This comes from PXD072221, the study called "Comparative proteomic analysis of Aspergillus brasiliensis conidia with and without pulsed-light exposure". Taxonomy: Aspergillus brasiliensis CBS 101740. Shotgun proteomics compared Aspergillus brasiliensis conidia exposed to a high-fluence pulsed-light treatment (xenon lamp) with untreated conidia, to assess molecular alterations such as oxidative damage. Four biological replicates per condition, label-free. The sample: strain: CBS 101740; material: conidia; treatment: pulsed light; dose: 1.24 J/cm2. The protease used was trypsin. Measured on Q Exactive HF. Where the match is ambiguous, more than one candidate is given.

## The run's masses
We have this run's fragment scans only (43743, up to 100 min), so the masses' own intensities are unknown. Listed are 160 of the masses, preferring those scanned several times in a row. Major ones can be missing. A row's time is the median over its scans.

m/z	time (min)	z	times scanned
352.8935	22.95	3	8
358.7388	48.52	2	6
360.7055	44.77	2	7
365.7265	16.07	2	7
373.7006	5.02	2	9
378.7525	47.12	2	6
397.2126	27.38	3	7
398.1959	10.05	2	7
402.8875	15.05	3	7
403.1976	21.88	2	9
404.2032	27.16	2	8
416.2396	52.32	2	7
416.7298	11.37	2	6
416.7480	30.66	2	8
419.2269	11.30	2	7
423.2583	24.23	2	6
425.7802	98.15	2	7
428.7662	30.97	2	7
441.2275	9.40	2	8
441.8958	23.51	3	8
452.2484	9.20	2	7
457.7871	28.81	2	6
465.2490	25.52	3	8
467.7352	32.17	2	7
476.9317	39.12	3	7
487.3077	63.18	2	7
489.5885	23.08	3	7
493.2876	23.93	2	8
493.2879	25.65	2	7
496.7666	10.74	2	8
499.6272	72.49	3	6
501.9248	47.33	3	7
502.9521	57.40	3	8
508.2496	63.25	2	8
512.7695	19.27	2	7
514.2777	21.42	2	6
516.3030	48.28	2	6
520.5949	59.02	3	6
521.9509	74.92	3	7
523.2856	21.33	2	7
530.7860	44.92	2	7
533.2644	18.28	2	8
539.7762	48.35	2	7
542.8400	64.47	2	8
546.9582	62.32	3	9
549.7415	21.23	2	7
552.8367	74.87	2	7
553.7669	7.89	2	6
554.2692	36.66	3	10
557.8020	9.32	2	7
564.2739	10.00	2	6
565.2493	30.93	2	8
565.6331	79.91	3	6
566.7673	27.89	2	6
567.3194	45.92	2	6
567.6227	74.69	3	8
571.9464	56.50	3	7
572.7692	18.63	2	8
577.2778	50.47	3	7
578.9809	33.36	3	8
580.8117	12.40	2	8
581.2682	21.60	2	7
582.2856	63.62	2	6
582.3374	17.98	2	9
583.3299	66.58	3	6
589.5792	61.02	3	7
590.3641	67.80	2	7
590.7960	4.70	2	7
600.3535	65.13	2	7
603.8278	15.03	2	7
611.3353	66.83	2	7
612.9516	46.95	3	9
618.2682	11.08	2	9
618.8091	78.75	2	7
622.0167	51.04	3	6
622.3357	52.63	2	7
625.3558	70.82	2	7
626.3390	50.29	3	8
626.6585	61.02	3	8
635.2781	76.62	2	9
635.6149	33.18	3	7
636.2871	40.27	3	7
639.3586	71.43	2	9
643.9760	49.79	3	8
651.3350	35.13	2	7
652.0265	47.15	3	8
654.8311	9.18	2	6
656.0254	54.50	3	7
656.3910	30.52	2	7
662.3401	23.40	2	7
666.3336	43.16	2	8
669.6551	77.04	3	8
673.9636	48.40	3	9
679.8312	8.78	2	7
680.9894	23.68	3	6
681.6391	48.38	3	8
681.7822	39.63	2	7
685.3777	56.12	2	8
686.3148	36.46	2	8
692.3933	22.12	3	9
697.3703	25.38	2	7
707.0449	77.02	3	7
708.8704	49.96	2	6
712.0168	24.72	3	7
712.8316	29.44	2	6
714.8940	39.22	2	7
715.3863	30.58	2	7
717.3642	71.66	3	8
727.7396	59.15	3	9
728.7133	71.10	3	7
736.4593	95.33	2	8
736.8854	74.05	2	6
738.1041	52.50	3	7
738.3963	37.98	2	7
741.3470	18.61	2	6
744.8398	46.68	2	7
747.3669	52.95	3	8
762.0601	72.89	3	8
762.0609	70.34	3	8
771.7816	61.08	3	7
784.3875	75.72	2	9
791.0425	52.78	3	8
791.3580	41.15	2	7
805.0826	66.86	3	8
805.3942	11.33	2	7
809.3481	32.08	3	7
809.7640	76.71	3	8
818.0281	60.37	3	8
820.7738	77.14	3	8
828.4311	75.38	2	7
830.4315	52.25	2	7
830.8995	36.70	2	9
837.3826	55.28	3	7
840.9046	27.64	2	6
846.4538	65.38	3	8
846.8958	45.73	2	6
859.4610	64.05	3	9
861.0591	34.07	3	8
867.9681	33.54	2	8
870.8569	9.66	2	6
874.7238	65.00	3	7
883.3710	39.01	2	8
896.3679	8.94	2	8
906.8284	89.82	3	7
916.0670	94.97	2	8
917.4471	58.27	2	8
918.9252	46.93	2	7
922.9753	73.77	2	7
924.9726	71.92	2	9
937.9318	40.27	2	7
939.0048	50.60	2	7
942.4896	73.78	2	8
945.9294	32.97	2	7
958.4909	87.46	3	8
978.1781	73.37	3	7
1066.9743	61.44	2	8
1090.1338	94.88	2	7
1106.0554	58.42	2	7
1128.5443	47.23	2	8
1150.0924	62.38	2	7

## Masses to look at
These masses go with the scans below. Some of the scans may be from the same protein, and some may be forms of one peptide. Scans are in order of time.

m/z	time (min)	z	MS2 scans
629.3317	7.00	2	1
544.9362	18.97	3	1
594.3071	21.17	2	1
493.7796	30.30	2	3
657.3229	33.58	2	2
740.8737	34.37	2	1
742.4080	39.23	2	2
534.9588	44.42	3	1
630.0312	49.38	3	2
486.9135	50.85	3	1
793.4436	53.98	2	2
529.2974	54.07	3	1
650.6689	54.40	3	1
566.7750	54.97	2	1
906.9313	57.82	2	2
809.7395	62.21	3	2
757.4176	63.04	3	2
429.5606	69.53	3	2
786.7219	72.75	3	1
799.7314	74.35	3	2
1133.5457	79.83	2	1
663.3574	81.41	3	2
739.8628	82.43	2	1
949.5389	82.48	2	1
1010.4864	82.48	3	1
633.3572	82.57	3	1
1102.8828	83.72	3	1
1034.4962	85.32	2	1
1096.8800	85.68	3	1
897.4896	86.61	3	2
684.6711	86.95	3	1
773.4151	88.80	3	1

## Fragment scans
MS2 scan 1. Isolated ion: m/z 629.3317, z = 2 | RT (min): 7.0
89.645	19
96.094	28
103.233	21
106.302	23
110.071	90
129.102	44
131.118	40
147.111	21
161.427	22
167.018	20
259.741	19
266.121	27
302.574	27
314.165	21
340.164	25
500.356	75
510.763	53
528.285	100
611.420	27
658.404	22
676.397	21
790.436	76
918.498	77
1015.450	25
Peak annotations: 110.071: imm. H, 340.164: b3, 528.285: y9++, 676.397: y6, 790.436: y7, 918.498: y8
Leading candidate: TTHQNTISTVR, 90%

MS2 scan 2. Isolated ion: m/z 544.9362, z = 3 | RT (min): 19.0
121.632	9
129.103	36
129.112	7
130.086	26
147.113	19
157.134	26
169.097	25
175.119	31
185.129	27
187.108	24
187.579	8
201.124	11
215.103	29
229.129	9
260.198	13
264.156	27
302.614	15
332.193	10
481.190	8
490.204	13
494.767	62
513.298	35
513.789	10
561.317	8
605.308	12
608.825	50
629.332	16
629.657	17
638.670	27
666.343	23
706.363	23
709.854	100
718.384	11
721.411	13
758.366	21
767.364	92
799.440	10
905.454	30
Peak annotations: 129.112: imm. R, 175.119: y1, 187.108: a2, 215.103: b2, 494.767: y9++, 608.825: y11++, 666.343: y12++, 709.854: y13++, 718.384: y7, 758.366: y14-H2O++, 767.364: y14++
Leading candidate: VDSDLDNRGTLGSQR, 99%

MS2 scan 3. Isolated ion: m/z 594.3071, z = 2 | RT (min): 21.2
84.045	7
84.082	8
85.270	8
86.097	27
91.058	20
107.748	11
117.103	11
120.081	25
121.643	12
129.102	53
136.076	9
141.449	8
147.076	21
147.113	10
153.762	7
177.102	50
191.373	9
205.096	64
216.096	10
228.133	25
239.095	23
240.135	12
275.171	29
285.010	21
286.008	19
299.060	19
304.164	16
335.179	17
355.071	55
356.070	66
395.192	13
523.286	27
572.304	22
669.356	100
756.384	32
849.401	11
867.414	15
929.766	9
Peak annotations: 84.045: imm. E-H2O, 84.082: imm. K-NH3, 120.081: imm. F, 147.076: y1, 177.102: a2, 205.096: b2, 216.096: internal QS, 228.133: internal VQ, 275.171: y2, 304.164: b3, 335.179: y6++, 395.192: internal PPAE, 523.286: internal PPAEK, 572.304: y5, 669.356: y6, 756.384: y7, 867.414: y8-NH3
Leading candidate: GFVQSPPAEKQ, 99%

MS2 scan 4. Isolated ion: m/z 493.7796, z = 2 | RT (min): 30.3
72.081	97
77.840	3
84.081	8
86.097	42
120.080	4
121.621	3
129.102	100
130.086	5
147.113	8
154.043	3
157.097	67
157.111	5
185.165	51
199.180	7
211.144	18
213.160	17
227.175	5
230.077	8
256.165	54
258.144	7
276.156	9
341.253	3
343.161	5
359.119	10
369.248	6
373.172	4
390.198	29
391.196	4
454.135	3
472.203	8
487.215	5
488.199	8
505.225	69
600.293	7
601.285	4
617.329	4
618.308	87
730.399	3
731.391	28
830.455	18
Peak annotations: 84.081: imm. K-NH3, 86.097: imm. L/I, 129.102: y1-H2O, 130.086: y1-NH3, 147.113: y1, 199.180: a2, 227.175: b2, 256.165: internal IAA, 258.144: y2-NH3, 341.253: a4, 369.248: b4, 373.172: y3-NH3, 390.198: y3, 472.203: internal DLDQ, 600.293: y5-H2O, 601.285: y5-NH3, 618.308: y5
Leading candidate: LIAADLDQK, 40% or LIAALDDQK, 10%

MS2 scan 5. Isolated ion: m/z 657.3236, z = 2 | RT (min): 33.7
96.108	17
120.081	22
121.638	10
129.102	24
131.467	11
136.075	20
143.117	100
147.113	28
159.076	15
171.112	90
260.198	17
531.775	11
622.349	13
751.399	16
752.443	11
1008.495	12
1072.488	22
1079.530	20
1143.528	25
Peak annotations: 120.081: imm. F, 129.102: y1-H2O, 143.117: a2, 147.113: y1, 159.076: internal AS, 171.112: b2, 260.198: y2, 622.349: y5, 751.399: y6, 1008.495: y9-CH4SO, 1072.488: y9, 1079.530: y10-CH4SO, 1143.528: y10
Leading candidate: AVASSM(ox)ETNFLK, 99%

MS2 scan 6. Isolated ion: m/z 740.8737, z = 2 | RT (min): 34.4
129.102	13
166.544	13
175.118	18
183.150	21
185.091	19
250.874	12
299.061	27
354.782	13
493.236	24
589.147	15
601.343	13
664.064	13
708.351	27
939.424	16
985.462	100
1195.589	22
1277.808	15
Peak annotations: 175.118: y1, 185.091: b2, 493.236: y9++, 601.343: y5, 985.462: y9, 1195.589: y11
Leading candidate: SPTPIPGDDGQQLR, 90%

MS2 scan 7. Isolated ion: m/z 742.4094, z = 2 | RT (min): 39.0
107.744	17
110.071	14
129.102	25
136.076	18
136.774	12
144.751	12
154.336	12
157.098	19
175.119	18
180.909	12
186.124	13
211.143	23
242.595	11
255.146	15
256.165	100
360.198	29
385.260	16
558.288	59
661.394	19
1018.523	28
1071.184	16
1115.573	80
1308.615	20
Peak annotations: 129.102: a2, 157.098: b2, 211.143: internal LP, 256.165: b3, 558.288: y11++, 661.394: y6, 1018.523: y10, 1115.573: y11
Leading candidate: GVVLPGGQDSQVVTK, 90%

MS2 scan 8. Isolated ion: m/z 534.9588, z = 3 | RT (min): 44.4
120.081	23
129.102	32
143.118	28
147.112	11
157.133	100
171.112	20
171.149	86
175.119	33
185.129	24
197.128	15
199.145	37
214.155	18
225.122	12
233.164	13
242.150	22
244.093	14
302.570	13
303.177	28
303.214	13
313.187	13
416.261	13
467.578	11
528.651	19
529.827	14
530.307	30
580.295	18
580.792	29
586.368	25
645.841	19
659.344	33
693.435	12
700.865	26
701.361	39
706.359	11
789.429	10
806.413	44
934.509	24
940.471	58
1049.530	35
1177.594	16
Peak annotations: 120.081: imm. F, 143.118: internal LG-CO, 157.133: a2, 171.112: internal LG, 175.119: y1, 185.129: b2, 214.155: internal IQ-CO, 242.150: internal IQ, 244.093: internal QD, 303.177: y3, 313.187: b3, 416.261: y4, 530.307: y5, 580.295: y10-H2O++, 580.792: y10-NH3++, 645.841: y11++, 659.344: y6, 700.865: y12-H2O++, 701.361: y12-NH3++, 706.359: b13-NH3++, 806.413: y7, 934.509: y8, 1049.530: y9, 1177.594: y10
Leading candidate: AIQLQDKFENLGAR, 99%

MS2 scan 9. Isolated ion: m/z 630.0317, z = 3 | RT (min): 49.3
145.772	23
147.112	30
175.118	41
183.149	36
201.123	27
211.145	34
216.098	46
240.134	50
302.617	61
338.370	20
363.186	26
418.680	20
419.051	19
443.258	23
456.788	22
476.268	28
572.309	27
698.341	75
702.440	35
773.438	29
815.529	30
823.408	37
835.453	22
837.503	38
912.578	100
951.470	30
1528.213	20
Peak annotations: 147.112: y1, 216.098: b2, 363.186: y3, 443.258: b4, 456.788: y8++, 476.268: y4, 572.309: b5, 702.440: y6, 815.529: y7, 912.578: y8
Leading candidate: SQKVEFEKPLILLSEK, 99%

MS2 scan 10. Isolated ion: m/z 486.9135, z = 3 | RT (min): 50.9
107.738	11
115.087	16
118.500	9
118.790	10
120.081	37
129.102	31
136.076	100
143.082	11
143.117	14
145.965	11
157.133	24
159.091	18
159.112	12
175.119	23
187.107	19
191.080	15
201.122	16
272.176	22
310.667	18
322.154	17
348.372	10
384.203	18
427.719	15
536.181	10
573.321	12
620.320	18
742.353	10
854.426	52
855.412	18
Peak annotations: 115.087: a2, 120.081: imm. F, 136.076: imm. Y, 143.082: b2, 159.091: imm. W, 175.119: y1, 201.122: internal IS, 272.176: y2, 310.667: y6++, 384.203: y7++, 427.719: y8++, 620.320: y6, 854.426: y8
Leading candidate: AAYWISFGPHGPR, 99%

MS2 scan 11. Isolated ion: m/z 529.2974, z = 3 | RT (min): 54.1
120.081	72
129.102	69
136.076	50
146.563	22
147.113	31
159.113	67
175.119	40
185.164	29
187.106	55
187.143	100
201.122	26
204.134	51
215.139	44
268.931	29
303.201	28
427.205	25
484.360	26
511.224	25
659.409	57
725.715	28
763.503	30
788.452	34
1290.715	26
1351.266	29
Peak annotations: 129.102: y1-H2O, 147.113: y1, 187.106: y2-NH3, 187.143: a2, 204.134: y2, 215.139: b2, 303.201: y3, 659.409: y7, 788.452: y8
Leading candidate: TIVENAGLEGSVIVGK, 90%

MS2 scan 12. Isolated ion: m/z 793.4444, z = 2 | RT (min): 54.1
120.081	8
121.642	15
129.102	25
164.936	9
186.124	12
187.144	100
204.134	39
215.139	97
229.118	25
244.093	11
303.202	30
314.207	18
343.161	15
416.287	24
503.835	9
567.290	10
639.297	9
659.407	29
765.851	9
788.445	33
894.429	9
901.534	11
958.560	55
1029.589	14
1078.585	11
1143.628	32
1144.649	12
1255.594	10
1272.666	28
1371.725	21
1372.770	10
Same neutral mass as scan 11, at another charge and at about the same time. Recurring here: that scan's b2, y2, y3, y7 and y8.
Peak annotations: 129.102: y1-H2O, 186.124: y2-H2O, 187.144: a2, 204.134: y2, 215.139: b2, 229.118: internal VE, 244.093: internal EN, 303.202: y3, 314.207: b3, 343.161: internal VEN, 416.287: y4, 659.407: y7, 788.445: y8, 901.534: y9, 958.560: y10, 1029.589: y11, 1143.628: y12, 1272.666: y13, 1371.725: y14
Leading candidate: TIVENAGLEGSVIVGK, 99%

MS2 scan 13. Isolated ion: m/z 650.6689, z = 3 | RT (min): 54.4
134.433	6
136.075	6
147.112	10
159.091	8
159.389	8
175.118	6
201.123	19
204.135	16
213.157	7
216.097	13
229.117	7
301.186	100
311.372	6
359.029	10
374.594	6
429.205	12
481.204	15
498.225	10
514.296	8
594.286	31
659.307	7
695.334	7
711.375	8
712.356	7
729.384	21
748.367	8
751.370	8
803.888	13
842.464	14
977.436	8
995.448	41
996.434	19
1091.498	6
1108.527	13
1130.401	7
Peak annotations: 147.112: y1, 201.123: internal DL-CO, 204.135: y2, 216.097: internal NT, 229.117: internal DL, 301.186: y3, 429.205: internal NTNV, 481.204: b4, 498.225: b9++, 514.296: y5, 594.286: b5, 695.334: b6, 711.375: y7-H2O, 712.356: y7-NH3, 729.384: y7, 748.367: b7-H2O, 842.464: y8, 977.436: b9-H2O, 995.448: b9, 1091.498: b10-NH3, 1108.527: b10
Leading candidate: EDVHITANDLLNTNVPGK, 99%

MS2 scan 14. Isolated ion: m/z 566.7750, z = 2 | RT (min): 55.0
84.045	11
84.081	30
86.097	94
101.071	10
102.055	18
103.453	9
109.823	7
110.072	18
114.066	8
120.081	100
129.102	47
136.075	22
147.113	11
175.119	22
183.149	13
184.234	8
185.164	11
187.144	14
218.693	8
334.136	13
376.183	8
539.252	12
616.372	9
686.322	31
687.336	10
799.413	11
Peak annotations: 86.097: imm. L/I, 120.081: imm. F, 136.075: imm. Y, 175.119: y1, 334.136: b3, 376.183: internal DFI, 539.252: y4, 686.322: y5, 799.413: y6
Leading candidate: ADFIFYSNR, 98%

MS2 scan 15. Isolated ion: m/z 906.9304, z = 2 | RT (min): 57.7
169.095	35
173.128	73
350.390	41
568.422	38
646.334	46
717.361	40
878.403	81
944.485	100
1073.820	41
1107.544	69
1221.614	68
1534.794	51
Peak annotations: 173.128: a2, 646.334: y5, 717.361: y6, 944.485: y8, 1107.544: y9, 1221.614: y10
Leading candidate: SLFDENYNLANTQQR, 90%

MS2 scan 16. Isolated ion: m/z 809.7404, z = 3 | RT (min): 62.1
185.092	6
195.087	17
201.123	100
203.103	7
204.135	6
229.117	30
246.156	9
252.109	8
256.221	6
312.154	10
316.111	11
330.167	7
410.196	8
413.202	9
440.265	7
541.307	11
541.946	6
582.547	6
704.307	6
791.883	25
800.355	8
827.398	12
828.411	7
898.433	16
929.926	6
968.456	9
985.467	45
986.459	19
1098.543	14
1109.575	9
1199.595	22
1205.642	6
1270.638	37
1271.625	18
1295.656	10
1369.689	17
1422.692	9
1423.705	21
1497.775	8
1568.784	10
Peak annotations: 185.092: internal TT-H2O, 201.123: a2, 203.103: internal TT, 204.135: y2, 229.117: b2, 312.154: b3-H2O, 316.111: internal GEE, 330.167: b3, 413.202: b4-H2O, 440.265: y4, 541.307: y5, 827.398: y8, 898.433: y9, 968.456: y10-NH3, 985.467: y10, 1098.543: y11, 1199.595: y12, 1270.638: y13, 1369.689: y14, 1497.775: y15, 1568.784: y16
Leading candidate: DITTGEEIAQVATISANGDTHVGK, 99%

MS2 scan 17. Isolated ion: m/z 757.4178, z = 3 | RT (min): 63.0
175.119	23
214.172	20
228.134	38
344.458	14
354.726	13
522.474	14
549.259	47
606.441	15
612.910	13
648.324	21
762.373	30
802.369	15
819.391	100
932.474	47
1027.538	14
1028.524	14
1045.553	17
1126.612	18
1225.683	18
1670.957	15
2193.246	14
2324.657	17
Peak annotations: 175.119: y1, 228.134: b2, 549.259: y5, 648.324: y6, 762.373: y7, 802.369: y8-NH3, 819.391: y8, 932.474: y9, 1027.538: b9, 1028.524: y10-NH3, 1045.553: y10, 1126.612: b10, 1225.683: b11
Leading candidate: VQVDTQLKDVVILGNVSSEAR, 99%

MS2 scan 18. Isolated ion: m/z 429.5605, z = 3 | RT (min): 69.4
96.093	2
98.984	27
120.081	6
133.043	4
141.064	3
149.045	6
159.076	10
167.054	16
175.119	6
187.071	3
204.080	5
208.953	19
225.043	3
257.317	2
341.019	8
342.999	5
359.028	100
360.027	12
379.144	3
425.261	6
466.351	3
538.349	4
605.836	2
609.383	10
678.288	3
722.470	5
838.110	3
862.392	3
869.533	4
Peak annotations: 120.081: imm. F, 133.043: imm. C(cam), 159.076: a2, 175.119: y1, 187.071: b2, 379.144: internal C(cam)AF, 425.261: y3, 538.349: y4, 609.383: y5, 678.288: b6, 722.470: y6, 869.533: y7
Leading candidate: DAC(cam)AFLAILHR, 99%

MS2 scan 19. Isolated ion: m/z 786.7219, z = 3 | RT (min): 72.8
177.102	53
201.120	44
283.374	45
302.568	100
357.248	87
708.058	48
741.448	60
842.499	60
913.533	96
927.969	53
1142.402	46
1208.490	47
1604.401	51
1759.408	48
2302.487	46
Peak annotations: 177.102: a2, 357.248: y3, 741.448: y7, 842.499: y8, 913.533: y9
Leading candidate: GFDSSKGEYVDM(ox)IATGIVDPLK, 60%

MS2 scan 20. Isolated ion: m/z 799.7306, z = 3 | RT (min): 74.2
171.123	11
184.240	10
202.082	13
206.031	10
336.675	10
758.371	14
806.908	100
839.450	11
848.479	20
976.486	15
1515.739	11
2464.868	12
Peak annotations: 202.082: b2, 758.371: y13++, 806.908: y14++, 839.450: y7, 976.486: y8, 1515.739: y13
Leading candidate: NSTSNLPAPPLDDVHAAFVEFR, 60%

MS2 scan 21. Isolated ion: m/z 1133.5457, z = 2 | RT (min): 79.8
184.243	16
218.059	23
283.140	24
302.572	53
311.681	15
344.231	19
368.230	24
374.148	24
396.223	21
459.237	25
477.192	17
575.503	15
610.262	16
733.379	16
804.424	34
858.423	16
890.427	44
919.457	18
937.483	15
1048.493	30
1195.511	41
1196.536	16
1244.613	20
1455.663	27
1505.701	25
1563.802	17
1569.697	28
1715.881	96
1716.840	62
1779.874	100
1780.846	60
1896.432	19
Peak annotations: 374.148: b4, 733.379: y7, 804.424: y8, 890.427: y16++, 919.457: y9, 1048.493: y10, 1195.511: y11, 1244.613: y12-CH4SO, 1455.663: y13, 1569.697: y14, 1779.874: y16
Leading candidate: GVGC(cam)IPINFLM(ox)EDAATAEVSR, 90%

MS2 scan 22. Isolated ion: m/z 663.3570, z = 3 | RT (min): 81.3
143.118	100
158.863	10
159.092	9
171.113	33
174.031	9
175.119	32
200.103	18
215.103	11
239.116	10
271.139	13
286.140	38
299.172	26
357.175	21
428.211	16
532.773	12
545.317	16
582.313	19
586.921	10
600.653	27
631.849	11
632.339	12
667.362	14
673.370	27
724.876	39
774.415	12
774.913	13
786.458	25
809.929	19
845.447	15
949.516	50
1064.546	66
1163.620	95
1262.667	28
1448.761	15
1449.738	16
Peak annotations: 143.118: a2, 171.113: b2, 175.119: y1, 200.103: internal QA, 215.103: internal VD, 271.139: internal QAA, 286.140: internal AVD, 299.172: b3, 357.175: internal AAVD, 532.773: y8++, 545.317: y4, 582.313: y9++, 631.849: y10++, 667.362: y11++, 673.370: y5, 724.876: y12++, 774.415: y13++, 774.913: y13++ iso1, 786.458: y6, 809.929: y14++, 845.447: y15++, 949.516: y7, 1064.546: y8, 1163.620: y9, 1262.667: y10, 1448.761: y12
Leading candidate: GIQAAVDAVVDYLQQNKR, 99%

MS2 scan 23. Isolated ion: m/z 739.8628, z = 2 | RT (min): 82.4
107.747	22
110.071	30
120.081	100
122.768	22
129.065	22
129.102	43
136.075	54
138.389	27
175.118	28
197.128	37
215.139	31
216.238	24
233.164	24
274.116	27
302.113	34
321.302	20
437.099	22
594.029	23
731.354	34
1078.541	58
Peak annotations: 120.081: imm. F, 129.065: internal AG, 175.118: y1, 274.116: a2, 302.113: b2, 731.354: y7, 1078.541: y10
Leading candidate: DWVTFVGGQWAGR, 90%

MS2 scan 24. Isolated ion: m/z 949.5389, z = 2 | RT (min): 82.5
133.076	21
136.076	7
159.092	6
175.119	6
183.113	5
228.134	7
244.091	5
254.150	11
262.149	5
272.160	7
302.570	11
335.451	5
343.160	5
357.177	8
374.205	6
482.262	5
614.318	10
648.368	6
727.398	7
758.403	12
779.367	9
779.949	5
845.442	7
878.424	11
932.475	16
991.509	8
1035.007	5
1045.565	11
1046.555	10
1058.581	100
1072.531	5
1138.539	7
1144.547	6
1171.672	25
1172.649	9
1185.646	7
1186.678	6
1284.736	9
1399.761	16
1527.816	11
Peak annotations: 175.119: y1, 183.113: b2-H2O, 228.134: internal VQ, 244.091: internal QD, 254.150: b3-H2O, 272.160: b3, 343.160: internal VQD, 357.177: internal QDI, 482.262: b5-NH3, 614.318: b6, 648.368: y6, 727.398: b7, 1058.581: y10, 1171.672: y11, 1284.736: y12, 1399.761: y13, 1527.816: y14
Leading candidate: ISAVQDIIPALEASTTLR, 90%

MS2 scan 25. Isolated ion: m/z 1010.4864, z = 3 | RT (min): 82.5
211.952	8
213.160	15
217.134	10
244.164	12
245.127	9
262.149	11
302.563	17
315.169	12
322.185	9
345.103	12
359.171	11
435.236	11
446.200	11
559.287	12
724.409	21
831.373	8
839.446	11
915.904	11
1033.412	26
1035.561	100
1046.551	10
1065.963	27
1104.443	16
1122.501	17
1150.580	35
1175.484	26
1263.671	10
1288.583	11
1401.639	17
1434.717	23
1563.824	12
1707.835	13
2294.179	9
Peak annotations: 435.236: y3, 915.904: y16++, 1033.412: y8, 1065.963: y18++, 1104.443: y9, 1122.501: y19++, 1175.484: y10, 1288.583: y11, 1401.639: y12
Leading candidate: LLPFN(deam)SLIWNGENEIIAAGHDC(cam)EPYR, 80% or LLPFNSLIWNGENEIIAAGHDC(cam)EPYR via the M+1 peak, 5%

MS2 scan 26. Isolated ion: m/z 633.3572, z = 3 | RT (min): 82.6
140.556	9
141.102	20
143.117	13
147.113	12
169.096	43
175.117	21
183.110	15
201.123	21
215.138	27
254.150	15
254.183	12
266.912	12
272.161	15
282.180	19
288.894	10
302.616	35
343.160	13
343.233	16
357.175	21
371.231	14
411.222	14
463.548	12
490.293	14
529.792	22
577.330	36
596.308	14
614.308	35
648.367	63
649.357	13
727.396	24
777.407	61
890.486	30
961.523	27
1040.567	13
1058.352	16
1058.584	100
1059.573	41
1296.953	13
The same neutral mass as scan 24, in a different charge state and at about the same time. The peaks in common include that scan's b3, b6, b7, y1, y6 and y10.
Peak annotations: 141.102: internal PA-CO, 169.096: internal PA, 175.117: y1, 183.110: b2-H2O, 201.123: b2, 215.138: internal TL, 254.150: b3-H2O, 272.161: b3, 282.180: internal IPA, 343.160: internal VQD, 343.233: a4, 357.175: internal QDI, 371.231: b4, 411.222: internal PALE, 490.293: y4, 529.792: y10++, 577.330: y5, 596.308: b6-H2O, 614.308: b6, 648.367: y6, 727.396: b7, 777.407: y7, 890.486: y8, 961.523: y9, 1040.567: y10-H2O, 1058.584: y10
Leading candidate: ISAVQDIIPALEASTTLR, 99%

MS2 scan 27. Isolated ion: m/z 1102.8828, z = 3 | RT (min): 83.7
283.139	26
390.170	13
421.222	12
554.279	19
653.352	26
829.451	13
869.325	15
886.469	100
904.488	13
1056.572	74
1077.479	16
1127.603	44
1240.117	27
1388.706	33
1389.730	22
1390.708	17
Peak annotations: 283.139: internal PGQ, 554.279: b5, 653.352: b6, 829.451: y7, 886.469: y8, 1056.572: y10, 1077.479: b9, 1127.603: y11, 1388.706: y13
Leading candidate: EVDPLVYNM(ox)SLEDPGQINFAGIGGLNEQIR via the M+2 peak, 75% or EVDPLVYNMSLEDP(ox)GQINFAGIGGLNEQIR via the M+2 peak, 10%

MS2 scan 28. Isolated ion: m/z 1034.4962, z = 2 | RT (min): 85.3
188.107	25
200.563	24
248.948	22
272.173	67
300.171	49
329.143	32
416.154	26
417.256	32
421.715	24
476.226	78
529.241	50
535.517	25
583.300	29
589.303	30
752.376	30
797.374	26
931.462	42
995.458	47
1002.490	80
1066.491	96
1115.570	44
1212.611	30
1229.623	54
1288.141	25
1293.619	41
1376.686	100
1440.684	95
Peak annotations: 272.173: y2, 300.171: b2, 329.143: internal NDV, 416.154: internal WND, 476.226: y4, 529.241: b4, 589.303: y5, 752.376: y6, 931.462: y8-CH4SO, 995.458: y8, 1002.490: b8, 1066.491: y9, 1229.623: y11-CH4SO, 1293.619: y11, 1376.686: y12-CH4SO, 1440.684: y12
Leading candidate: LWNDVFNLAQDYIGM(ox)PR, 90%

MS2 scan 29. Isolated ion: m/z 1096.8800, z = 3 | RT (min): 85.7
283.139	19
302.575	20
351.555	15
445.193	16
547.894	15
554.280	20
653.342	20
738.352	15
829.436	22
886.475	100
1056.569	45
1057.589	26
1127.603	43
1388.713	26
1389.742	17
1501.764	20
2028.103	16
Peak annotations: 283.139: internal PGQ, 554.280: b5, 653.342: b6, 829.436: y7, 886.475: y8, 1056.569: y10, 1127.603: y11, 1388.713: y13
Leading candidate: EVDPLVYNMSLEDPGQINFAGIGGLNEQIR, 60%

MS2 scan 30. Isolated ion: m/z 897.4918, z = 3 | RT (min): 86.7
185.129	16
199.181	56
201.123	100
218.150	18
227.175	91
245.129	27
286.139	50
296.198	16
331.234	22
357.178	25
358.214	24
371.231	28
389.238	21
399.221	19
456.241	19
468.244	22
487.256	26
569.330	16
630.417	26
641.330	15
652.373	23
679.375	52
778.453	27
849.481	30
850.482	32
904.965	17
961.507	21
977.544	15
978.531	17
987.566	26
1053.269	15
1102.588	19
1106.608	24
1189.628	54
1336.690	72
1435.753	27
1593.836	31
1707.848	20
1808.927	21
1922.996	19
Peak annotations: 185.129: internal LA, 199.181: internal IL-CO, 201.123: b2, 227.175: internal IL, 286.139: internal LGD, 296.198: b3-H2O, 357.178: internal GDLA, 371.231: b4, 389.238: y3, 399.221: internal ILGD, 468.244: b5-H2O, 630.417: y5, 652.373: b7-H2O, 904.965: y16++, 961.507: y17++, 987.566: y8, 1102.588: y9, 1189.628: y10, 1336.690: y11, 1435.753: y12, 1593.836: y14, 1707.848: y15, 1808.927: y16
Leading candidate: SILGDLAVLTNGTVFSDELDIKLEK, 99%

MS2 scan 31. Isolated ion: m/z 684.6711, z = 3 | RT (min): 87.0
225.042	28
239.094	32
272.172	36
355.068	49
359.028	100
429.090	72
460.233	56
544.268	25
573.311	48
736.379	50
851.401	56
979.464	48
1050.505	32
Relative to scan 28, this peptide measures about 15.99 Da lighter. Recurring here: scan 28's y2. Shifted by that mass: scan 28's y4 to 460.233, y5 to 573.311, y6 to 736.379, y8 to 979.464, y9 to 1050.505.
Peak annotations: 272.172: y2, 460.233: y4, 573.311: y5, 736.379: y6, 851.401: y7, 979.464: y8, 1050.505: y9
Leading candidate: LWNDVFNLAQDYIGMPR, 90%

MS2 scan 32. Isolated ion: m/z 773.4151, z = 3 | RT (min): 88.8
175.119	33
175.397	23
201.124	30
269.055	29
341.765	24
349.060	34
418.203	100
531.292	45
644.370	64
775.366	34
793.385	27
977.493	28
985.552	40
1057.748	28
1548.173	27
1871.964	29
Peak annotations: 175.119: y1, 418.203: y4, 531.292: y5, 644.370: y6, 775.366: b8-H2O, 793.385: b8, 977.493: b10, 985.552: y9
Leading candidate: IYTDASAALAAADVDLLLLGADR, 90%

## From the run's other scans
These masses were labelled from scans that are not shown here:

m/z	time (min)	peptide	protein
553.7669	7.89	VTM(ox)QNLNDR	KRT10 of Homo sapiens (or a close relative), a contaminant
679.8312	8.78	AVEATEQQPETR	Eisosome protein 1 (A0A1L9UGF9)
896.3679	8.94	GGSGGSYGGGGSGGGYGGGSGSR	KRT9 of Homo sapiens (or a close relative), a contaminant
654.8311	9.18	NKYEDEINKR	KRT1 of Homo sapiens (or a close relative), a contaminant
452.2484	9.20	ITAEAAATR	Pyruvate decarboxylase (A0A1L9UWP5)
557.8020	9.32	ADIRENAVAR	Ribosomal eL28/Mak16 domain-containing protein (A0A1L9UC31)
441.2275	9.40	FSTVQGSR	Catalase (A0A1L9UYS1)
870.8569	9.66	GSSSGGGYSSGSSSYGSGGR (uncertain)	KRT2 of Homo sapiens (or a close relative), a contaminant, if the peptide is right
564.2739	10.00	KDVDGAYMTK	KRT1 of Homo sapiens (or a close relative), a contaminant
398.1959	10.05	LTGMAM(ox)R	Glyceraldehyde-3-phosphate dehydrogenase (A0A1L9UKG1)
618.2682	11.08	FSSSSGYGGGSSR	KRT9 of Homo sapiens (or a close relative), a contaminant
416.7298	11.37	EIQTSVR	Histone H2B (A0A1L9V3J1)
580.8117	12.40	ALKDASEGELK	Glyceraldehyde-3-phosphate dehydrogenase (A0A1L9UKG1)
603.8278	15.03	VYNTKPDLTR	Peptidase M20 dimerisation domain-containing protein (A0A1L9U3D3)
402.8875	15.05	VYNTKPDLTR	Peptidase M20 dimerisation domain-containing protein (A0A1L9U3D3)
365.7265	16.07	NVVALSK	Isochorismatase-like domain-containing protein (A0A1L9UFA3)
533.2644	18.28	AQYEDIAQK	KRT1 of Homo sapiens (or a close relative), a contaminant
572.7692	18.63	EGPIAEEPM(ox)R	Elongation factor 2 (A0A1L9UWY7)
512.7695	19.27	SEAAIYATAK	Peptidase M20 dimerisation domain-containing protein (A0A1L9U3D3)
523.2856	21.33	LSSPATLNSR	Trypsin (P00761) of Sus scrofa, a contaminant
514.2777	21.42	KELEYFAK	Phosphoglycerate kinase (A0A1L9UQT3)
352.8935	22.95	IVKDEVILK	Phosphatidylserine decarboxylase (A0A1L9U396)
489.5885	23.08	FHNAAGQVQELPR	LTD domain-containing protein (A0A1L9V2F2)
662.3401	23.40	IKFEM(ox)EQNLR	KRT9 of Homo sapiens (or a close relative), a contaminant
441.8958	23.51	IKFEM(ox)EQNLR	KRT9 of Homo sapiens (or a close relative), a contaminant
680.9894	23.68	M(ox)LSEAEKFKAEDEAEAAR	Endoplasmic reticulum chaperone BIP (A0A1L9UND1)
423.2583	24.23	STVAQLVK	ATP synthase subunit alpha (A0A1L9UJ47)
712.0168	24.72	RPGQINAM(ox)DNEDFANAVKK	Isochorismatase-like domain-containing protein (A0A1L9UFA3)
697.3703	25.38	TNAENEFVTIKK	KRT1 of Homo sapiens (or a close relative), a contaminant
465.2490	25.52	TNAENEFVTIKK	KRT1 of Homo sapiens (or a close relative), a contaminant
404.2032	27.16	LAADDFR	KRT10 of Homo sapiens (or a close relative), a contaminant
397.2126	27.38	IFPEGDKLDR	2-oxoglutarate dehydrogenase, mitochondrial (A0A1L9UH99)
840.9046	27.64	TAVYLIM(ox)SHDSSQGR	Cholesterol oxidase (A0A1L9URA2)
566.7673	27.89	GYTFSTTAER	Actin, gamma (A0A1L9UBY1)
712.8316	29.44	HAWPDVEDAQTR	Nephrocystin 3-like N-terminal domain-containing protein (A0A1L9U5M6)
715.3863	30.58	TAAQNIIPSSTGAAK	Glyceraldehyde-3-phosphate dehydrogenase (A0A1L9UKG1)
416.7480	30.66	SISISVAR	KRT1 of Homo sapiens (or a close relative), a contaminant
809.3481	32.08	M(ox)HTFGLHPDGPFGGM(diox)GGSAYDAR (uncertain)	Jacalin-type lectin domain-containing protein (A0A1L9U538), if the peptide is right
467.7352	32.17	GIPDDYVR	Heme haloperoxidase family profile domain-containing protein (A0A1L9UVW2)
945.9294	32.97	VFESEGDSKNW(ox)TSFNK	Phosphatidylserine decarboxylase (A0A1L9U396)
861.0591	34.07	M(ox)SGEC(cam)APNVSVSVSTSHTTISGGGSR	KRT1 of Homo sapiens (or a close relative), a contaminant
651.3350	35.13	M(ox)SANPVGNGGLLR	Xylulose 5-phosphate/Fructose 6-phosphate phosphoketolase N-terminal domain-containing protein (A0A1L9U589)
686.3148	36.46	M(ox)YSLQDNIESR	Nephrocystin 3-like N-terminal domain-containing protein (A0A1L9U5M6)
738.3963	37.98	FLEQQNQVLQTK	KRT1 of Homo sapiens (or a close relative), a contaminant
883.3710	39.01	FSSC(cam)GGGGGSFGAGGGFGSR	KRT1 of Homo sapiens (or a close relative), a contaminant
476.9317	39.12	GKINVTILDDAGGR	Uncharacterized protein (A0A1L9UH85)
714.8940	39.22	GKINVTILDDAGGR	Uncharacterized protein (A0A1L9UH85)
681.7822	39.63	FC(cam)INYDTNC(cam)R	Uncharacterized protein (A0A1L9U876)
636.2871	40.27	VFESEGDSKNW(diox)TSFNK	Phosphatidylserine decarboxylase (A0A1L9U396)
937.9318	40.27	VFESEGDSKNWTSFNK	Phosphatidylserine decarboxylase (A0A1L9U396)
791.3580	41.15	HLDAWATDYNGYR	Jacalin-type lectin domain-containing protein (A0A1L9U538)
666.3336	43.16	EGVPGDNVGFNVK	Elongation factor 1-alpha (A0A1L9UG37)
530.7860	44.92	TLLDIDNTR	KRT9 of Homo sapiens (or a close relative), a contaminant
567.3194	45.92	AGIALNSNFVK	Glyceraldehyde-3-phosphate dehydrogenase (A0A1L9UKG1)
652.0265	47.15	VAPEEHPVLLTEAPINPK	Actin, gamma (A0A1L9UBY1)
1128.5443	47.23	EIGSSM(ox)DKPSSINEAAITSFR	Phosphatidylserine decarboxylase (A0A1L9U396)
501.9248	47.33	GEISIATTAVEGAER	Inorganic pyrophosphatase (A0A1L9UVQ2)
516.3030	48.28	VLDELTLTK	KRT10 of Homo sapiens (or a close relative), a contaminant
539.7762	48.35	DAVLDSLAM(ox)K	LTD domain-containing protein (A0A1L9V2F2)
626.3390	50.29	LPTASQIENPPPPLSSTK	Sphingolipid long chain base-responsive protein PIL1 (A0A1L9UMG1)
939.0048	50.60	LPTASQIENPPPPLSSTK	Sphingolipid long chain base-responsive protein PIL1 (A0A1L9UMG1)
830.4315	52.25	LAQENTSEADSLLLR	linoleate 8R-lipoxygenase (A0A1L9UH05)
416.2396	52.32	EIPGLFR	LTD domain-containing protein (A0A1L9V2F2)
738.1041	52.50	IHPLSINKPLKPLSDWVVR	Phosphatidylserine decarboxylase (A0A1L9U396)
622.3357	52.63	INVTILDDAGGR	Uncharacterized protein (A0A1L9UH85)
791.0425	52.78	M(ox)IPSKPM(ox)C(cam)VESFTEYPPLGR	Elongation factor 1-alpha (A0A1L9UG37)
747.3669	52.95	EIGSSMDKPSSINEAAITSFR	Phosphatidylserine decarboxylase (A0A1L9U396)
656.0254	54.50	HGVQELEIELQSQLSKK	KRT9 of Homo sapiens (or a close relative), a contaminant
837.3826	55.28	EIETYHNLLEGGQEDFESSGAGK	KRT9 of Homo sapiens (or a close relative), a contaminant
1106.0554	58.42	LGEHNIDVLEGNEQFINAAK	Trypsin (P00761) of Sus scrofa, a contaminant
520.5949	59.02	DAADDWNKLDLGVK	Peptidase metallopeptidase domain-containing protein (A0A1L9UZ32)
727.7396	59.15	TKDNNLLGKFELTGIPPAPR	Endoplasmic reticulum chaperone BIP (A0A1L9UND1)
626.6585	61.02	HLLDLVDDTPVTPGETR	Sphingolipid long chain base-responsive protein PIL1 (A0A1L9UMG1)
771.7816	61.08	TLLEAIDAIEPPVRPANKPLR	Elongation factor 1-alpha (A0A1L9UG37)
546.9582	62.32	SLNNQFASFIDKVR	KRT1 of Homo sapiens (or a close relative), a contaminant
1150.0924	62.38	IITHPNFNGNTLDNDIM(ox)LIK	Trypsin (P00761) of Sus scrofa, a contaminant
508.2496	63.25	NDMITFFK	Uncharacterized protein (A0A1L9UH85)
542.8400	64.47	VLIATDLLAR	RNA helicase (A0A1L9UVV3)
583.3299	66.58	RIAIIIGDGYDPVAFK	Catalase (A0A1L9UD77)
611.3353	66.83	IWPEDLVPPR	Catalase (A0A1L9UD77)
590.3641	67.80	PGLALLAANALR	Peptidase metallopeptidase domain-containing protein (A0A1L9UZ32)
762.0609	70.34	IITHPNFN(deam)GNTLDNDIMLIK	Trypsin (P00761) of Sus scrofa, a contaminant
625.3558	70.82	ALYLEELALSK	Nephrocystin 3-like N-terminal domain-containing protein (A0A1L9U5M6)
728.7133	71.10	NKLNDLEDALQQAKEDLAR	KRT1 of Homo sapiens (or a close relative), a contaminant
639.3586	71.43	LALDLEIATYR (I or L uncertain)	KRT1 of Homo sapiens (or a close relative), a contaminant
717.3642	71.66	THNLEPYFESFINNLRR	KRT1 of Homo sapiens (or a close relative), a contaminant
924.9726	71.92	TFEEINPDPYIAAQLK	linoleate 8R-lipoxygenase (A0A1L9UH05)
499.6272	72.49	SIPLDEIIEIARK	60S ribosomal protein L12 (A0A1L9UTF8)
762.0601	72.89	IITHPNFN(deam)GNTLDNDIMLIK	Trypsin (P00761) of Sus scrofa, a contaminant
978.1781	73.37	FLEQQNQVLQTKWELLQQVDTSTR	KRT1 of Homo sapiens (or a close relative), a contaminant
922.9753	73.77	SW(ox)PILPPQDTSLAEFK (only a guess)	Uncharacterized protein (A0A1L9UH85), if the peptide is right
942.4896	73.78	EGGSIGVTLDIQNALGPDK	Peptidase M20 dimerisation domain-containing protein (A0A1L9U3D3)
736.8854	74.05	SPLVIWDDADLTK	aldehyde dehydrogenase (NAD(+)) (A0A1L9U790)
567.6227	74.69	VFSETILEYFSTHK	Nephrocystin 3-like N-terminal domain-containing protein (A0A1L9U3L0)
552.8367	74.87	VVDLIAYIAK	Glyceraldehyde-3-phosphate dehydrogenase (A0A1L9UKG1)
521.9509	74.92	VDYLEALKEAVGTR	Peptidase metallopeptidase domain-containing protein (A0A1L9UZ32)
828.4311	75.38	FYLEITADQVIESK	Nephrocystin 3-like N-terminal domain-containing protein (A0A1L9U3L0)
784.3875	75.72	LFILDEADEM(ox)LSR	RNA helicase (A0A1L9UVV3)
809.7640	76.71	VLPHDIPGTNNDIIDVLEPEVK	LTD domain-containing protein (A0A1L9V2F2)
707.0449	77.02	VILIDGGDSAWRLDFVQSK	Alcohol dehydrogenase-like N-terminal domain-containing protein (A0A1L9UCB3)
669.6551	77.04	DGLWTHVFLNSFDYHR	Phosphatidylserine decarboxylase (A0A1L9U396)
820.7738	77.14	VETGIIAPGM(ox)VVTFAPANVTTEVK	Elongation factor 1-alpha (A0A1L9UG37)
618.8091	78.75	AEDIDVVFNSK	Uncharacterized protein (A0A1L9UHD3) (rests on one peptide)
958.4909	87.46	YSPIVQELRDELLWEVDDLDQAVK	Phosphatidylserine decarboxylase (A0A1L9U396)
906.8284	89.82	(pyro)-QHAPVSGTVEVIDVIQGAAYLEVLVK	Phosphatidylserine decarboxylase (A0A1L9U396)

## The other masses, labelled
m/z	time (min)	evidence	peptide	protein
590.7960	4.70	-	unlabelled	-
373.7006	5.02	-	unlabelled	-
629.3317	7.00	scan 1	TTHQNTISTVR	Actin-related protein 2/3 complex subunit (A0A1L9UGM6)
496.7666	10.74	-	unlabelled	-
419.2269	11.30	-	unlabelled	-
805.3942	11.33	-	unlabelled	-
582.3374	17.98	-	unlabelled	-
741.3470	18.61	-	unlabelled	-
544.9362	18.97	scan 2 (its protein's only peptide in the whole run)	VDSDLDNRGTLGSQR	Cell surface protein (A0A1L9UZV7) (rests on one peptide)
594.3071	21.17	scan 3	GFVQSPPAEKQ	Cytochrome c oxidase polypeptide V (A0A1L9V022)
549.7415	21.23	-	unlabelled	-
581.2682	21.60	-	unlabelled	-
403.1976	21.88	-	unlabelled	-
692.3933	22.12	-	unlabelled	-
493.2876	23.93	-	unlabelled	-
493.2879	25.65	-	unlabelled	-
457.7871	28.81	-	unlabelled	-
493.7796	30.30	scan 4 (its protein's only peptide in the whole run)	LIAADLDQK (only a guess)	CTLH domain-containing protein (A0A1L9UVR0), if the peptide is right (rests on one peptide)
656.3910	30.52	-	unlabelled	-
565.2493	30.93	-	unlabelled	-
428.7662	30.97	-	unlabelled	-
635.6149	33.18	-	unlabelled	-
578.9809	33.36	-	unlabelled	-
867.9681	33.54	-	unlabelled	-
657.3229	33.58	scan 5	AVASSM(ox)ETNFLK	AAA+ ATPase domain-containing protein (A0A1L9UGN4)
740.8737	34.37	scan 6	SPTPIPGDDGQQLR	NAD-specific glutamate dehydrogenase (A0A1L9UUL6)
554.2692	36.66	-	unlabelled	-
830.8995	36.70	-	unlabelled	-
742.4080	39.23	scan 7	GVVLPGGQDSQVVTK	Uncharacterized protein (A0A1L9UED0)
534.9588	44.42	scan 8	AIQLQDKFENLGAR	Heat shock protein 60 (A0A1L9U6L5)
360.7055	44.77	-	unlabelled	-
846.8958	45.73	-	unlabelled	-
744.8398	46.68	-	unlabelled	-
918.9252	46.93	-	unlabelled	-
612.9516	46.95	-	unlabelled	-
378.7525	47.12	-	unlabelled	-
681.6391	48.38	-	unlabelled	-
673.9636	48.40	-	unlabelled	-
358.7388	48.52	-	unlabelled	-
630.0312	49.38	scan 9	SQKVEFEKPLILLSEK	Heat shock protein 60 (A0A1L9U6L5)
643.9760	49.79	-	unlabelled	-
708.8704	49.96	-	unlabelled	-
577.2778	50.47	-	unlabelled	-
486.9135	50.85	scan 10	AAYWISFGPHGPR	Cytochrome c oxidase polypeptide V (A0A1L9V022)
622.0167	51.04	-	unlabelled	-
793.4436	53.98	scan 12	TIVENAGLEGSVIVGK	Heat shock protein 60 (A0A1L9U6L5)
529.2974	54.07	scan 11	TIVENAGLEGSVIVGK	Heat shock protein 60 (A0A1L9U6L5)
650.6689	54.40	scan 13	EDVHITANDLLNTNVPGK	Malate synthase (A0A1L9UBU2)
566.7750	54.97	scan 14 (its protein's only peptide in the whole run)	ADFIFYSNR	uracil phosphoribosyltransferase (A0A1L9UAT4) (rests on one peptide)
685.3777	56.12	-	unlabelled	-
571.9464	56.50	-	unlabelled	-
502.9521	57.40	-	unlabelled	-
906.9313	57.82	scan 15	SLFDENYNLANTQQR	NAD-specific glutamate dehydrogenase (A0A1L9UUL6)
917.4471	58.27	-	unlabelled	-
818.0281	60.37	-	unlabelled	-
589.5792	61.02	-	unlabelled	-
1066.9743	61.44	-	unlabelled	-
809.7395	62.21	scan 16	DITTGEEIAQVATISANGDTHVGK	Heat shock protein 60 (A0A1L9U6L5)
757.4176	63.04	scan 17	VQVDTQLKDVVILGNVSSEAR	Malate synthase (A0A1L9UBU2)
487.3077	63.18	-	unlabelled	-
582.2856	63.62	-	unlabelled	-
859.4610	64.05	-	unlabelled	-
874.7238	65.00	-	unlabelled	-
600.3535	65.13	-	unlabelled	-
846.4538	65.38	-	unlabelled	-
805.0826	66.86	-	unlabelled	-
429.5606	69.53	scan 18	DAC(cam)AFLAILHR	Malate synthase (A0A1L9UBU2)
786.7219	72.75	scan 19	GFDSSKGEYVDM(ox)IATGIVDPLK (uncertain)	Heat shock protein 60 (A0A1L9U6L5), if the peptide is right
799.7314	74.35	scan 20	NSTSNLPAPPLDDVHAAFVEFR (uncertain)	Uncharacterized protein (A0A1L9UED0), if the peptide is right
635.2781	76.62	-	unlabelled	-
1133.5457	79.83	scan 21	GVGC(cam)IPINFLM(ox)EDAATAEVSR	Malate synthase (A0A1L9UBU2)
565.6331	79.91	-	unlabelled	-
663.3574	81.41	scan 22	GIQAAVDAVVDYLQQNKR	Heat shock protein 60 (A0A1L9U6L5)
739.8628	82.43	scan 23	DWVTFVGGQWAGR	Uncharacterized protein (A0A1L9UED0)
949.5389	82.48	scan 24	ISAVQDIIPALEASTTLR	Heat shock protein 60 (A0A1L9U6L5)
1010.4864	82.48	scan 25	LLPFN(deam)SLIWNGENEIIAAGHDC(cam)EPYR (uncertain)	Actin-related protein 2/3 complex subunit (A0A1L9UGM6)
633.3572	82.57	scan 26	ISAVQDIIPALEASTTLR	Heat shock protein 60 (A0A1L9U6L5)
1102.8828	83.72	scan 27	EVDPLVYNM(ox)SLEDPGQINFAGIGGLNEQIR via the M+2 peak (site uncertain)	AAA+ ATPase domain-containing protein (A0A1L9UGN4)
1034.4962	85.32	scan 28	LWNDVFNLAQDYIGM(ox)PR	Malate synthase (A0A1L9UBU2)
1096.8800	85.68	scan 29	EVDPLVYNMSLEDPGQINFAGIGGLNEQIR (uncertain)	AAA+ ATPase domain-containing protein (A0A1L9UGN4), if the peptide is right
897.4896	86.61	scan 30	SILGDLAVLTNGTVFSDELDIKLEK	Heat shock protein 60 (A0A1L9U6L5)
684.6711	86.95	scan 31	LWNDVFNLAQDYIGMPR	Malate synthase (A0A1L9UBU2)
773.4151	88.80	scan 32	IYTDASAALAAADVDLLLLGADR	Nudix hydrolase domain-containing protein (A0A1L9UY41)
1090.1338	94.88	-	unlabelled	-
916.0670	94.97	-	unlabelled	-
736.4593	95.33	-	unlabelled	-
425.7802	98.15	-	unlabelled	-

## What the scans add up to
- Scans 1 and 25: 2 peptides of Actin-related protein 2/3 complex subunit (ASPBRDRAFT_128245, A0A1L9UGM6). These scans cover residues 251-276 and 327-337 of its 363 residues.
- Scans 3 and 10: 2 peptides of Cytochrome c oxidase polypeptide V (ASPBRDRAFT_36349, A0A1L9V022). These scans cover residues 103-115 and 187-197 of its 197 residues.
- Scans 5 and 27: 2 peptides of AAA+ ATPase domain-containing protein (ASPBRDRAFT_128516, A0A1L9UGN4). These scans cover residues 118-147 and 190-201 of its 393 residues. Scan 29 may belong here too.
- Scans 6 and 15: 2 peptides of NAD-specific glutamate dehydrogenase (ASPBRDRAFT_51188, A0A1L9UUL6). These scans cover residues 225-238 and 615-629 of its 1107 residues.
- Scans 7 and 23: 2 peptides of Uncharacterized protein (ASPBRDRAFT_31896, A0A1L9UED0). These scans cover residues 298-310 and 314-328 of its 424 residues. Scan 20 may belong here too.
- Scans 8, 9, 11, 12, 16, 22, 24, 26 and 30: 7 peptides of Heat shock protein 60 (ASPBRDRAFT_47855, A0A1L9U6L5). These scans cover residues 91-104, 151-192, 242-257, 259-276, 319-343 and 487-502 of its 587 residues. Scan 19 may belong here too.
- Scans 13, 17, 18, 21, 28 and 31: 5 peptides of Malate synthase (ASPBRDRAFT_46355, A0A1L9UBU2). These scans cover residues 2-22, 28-38, 226-242, 397-414 and 437-457 of its 542 residues.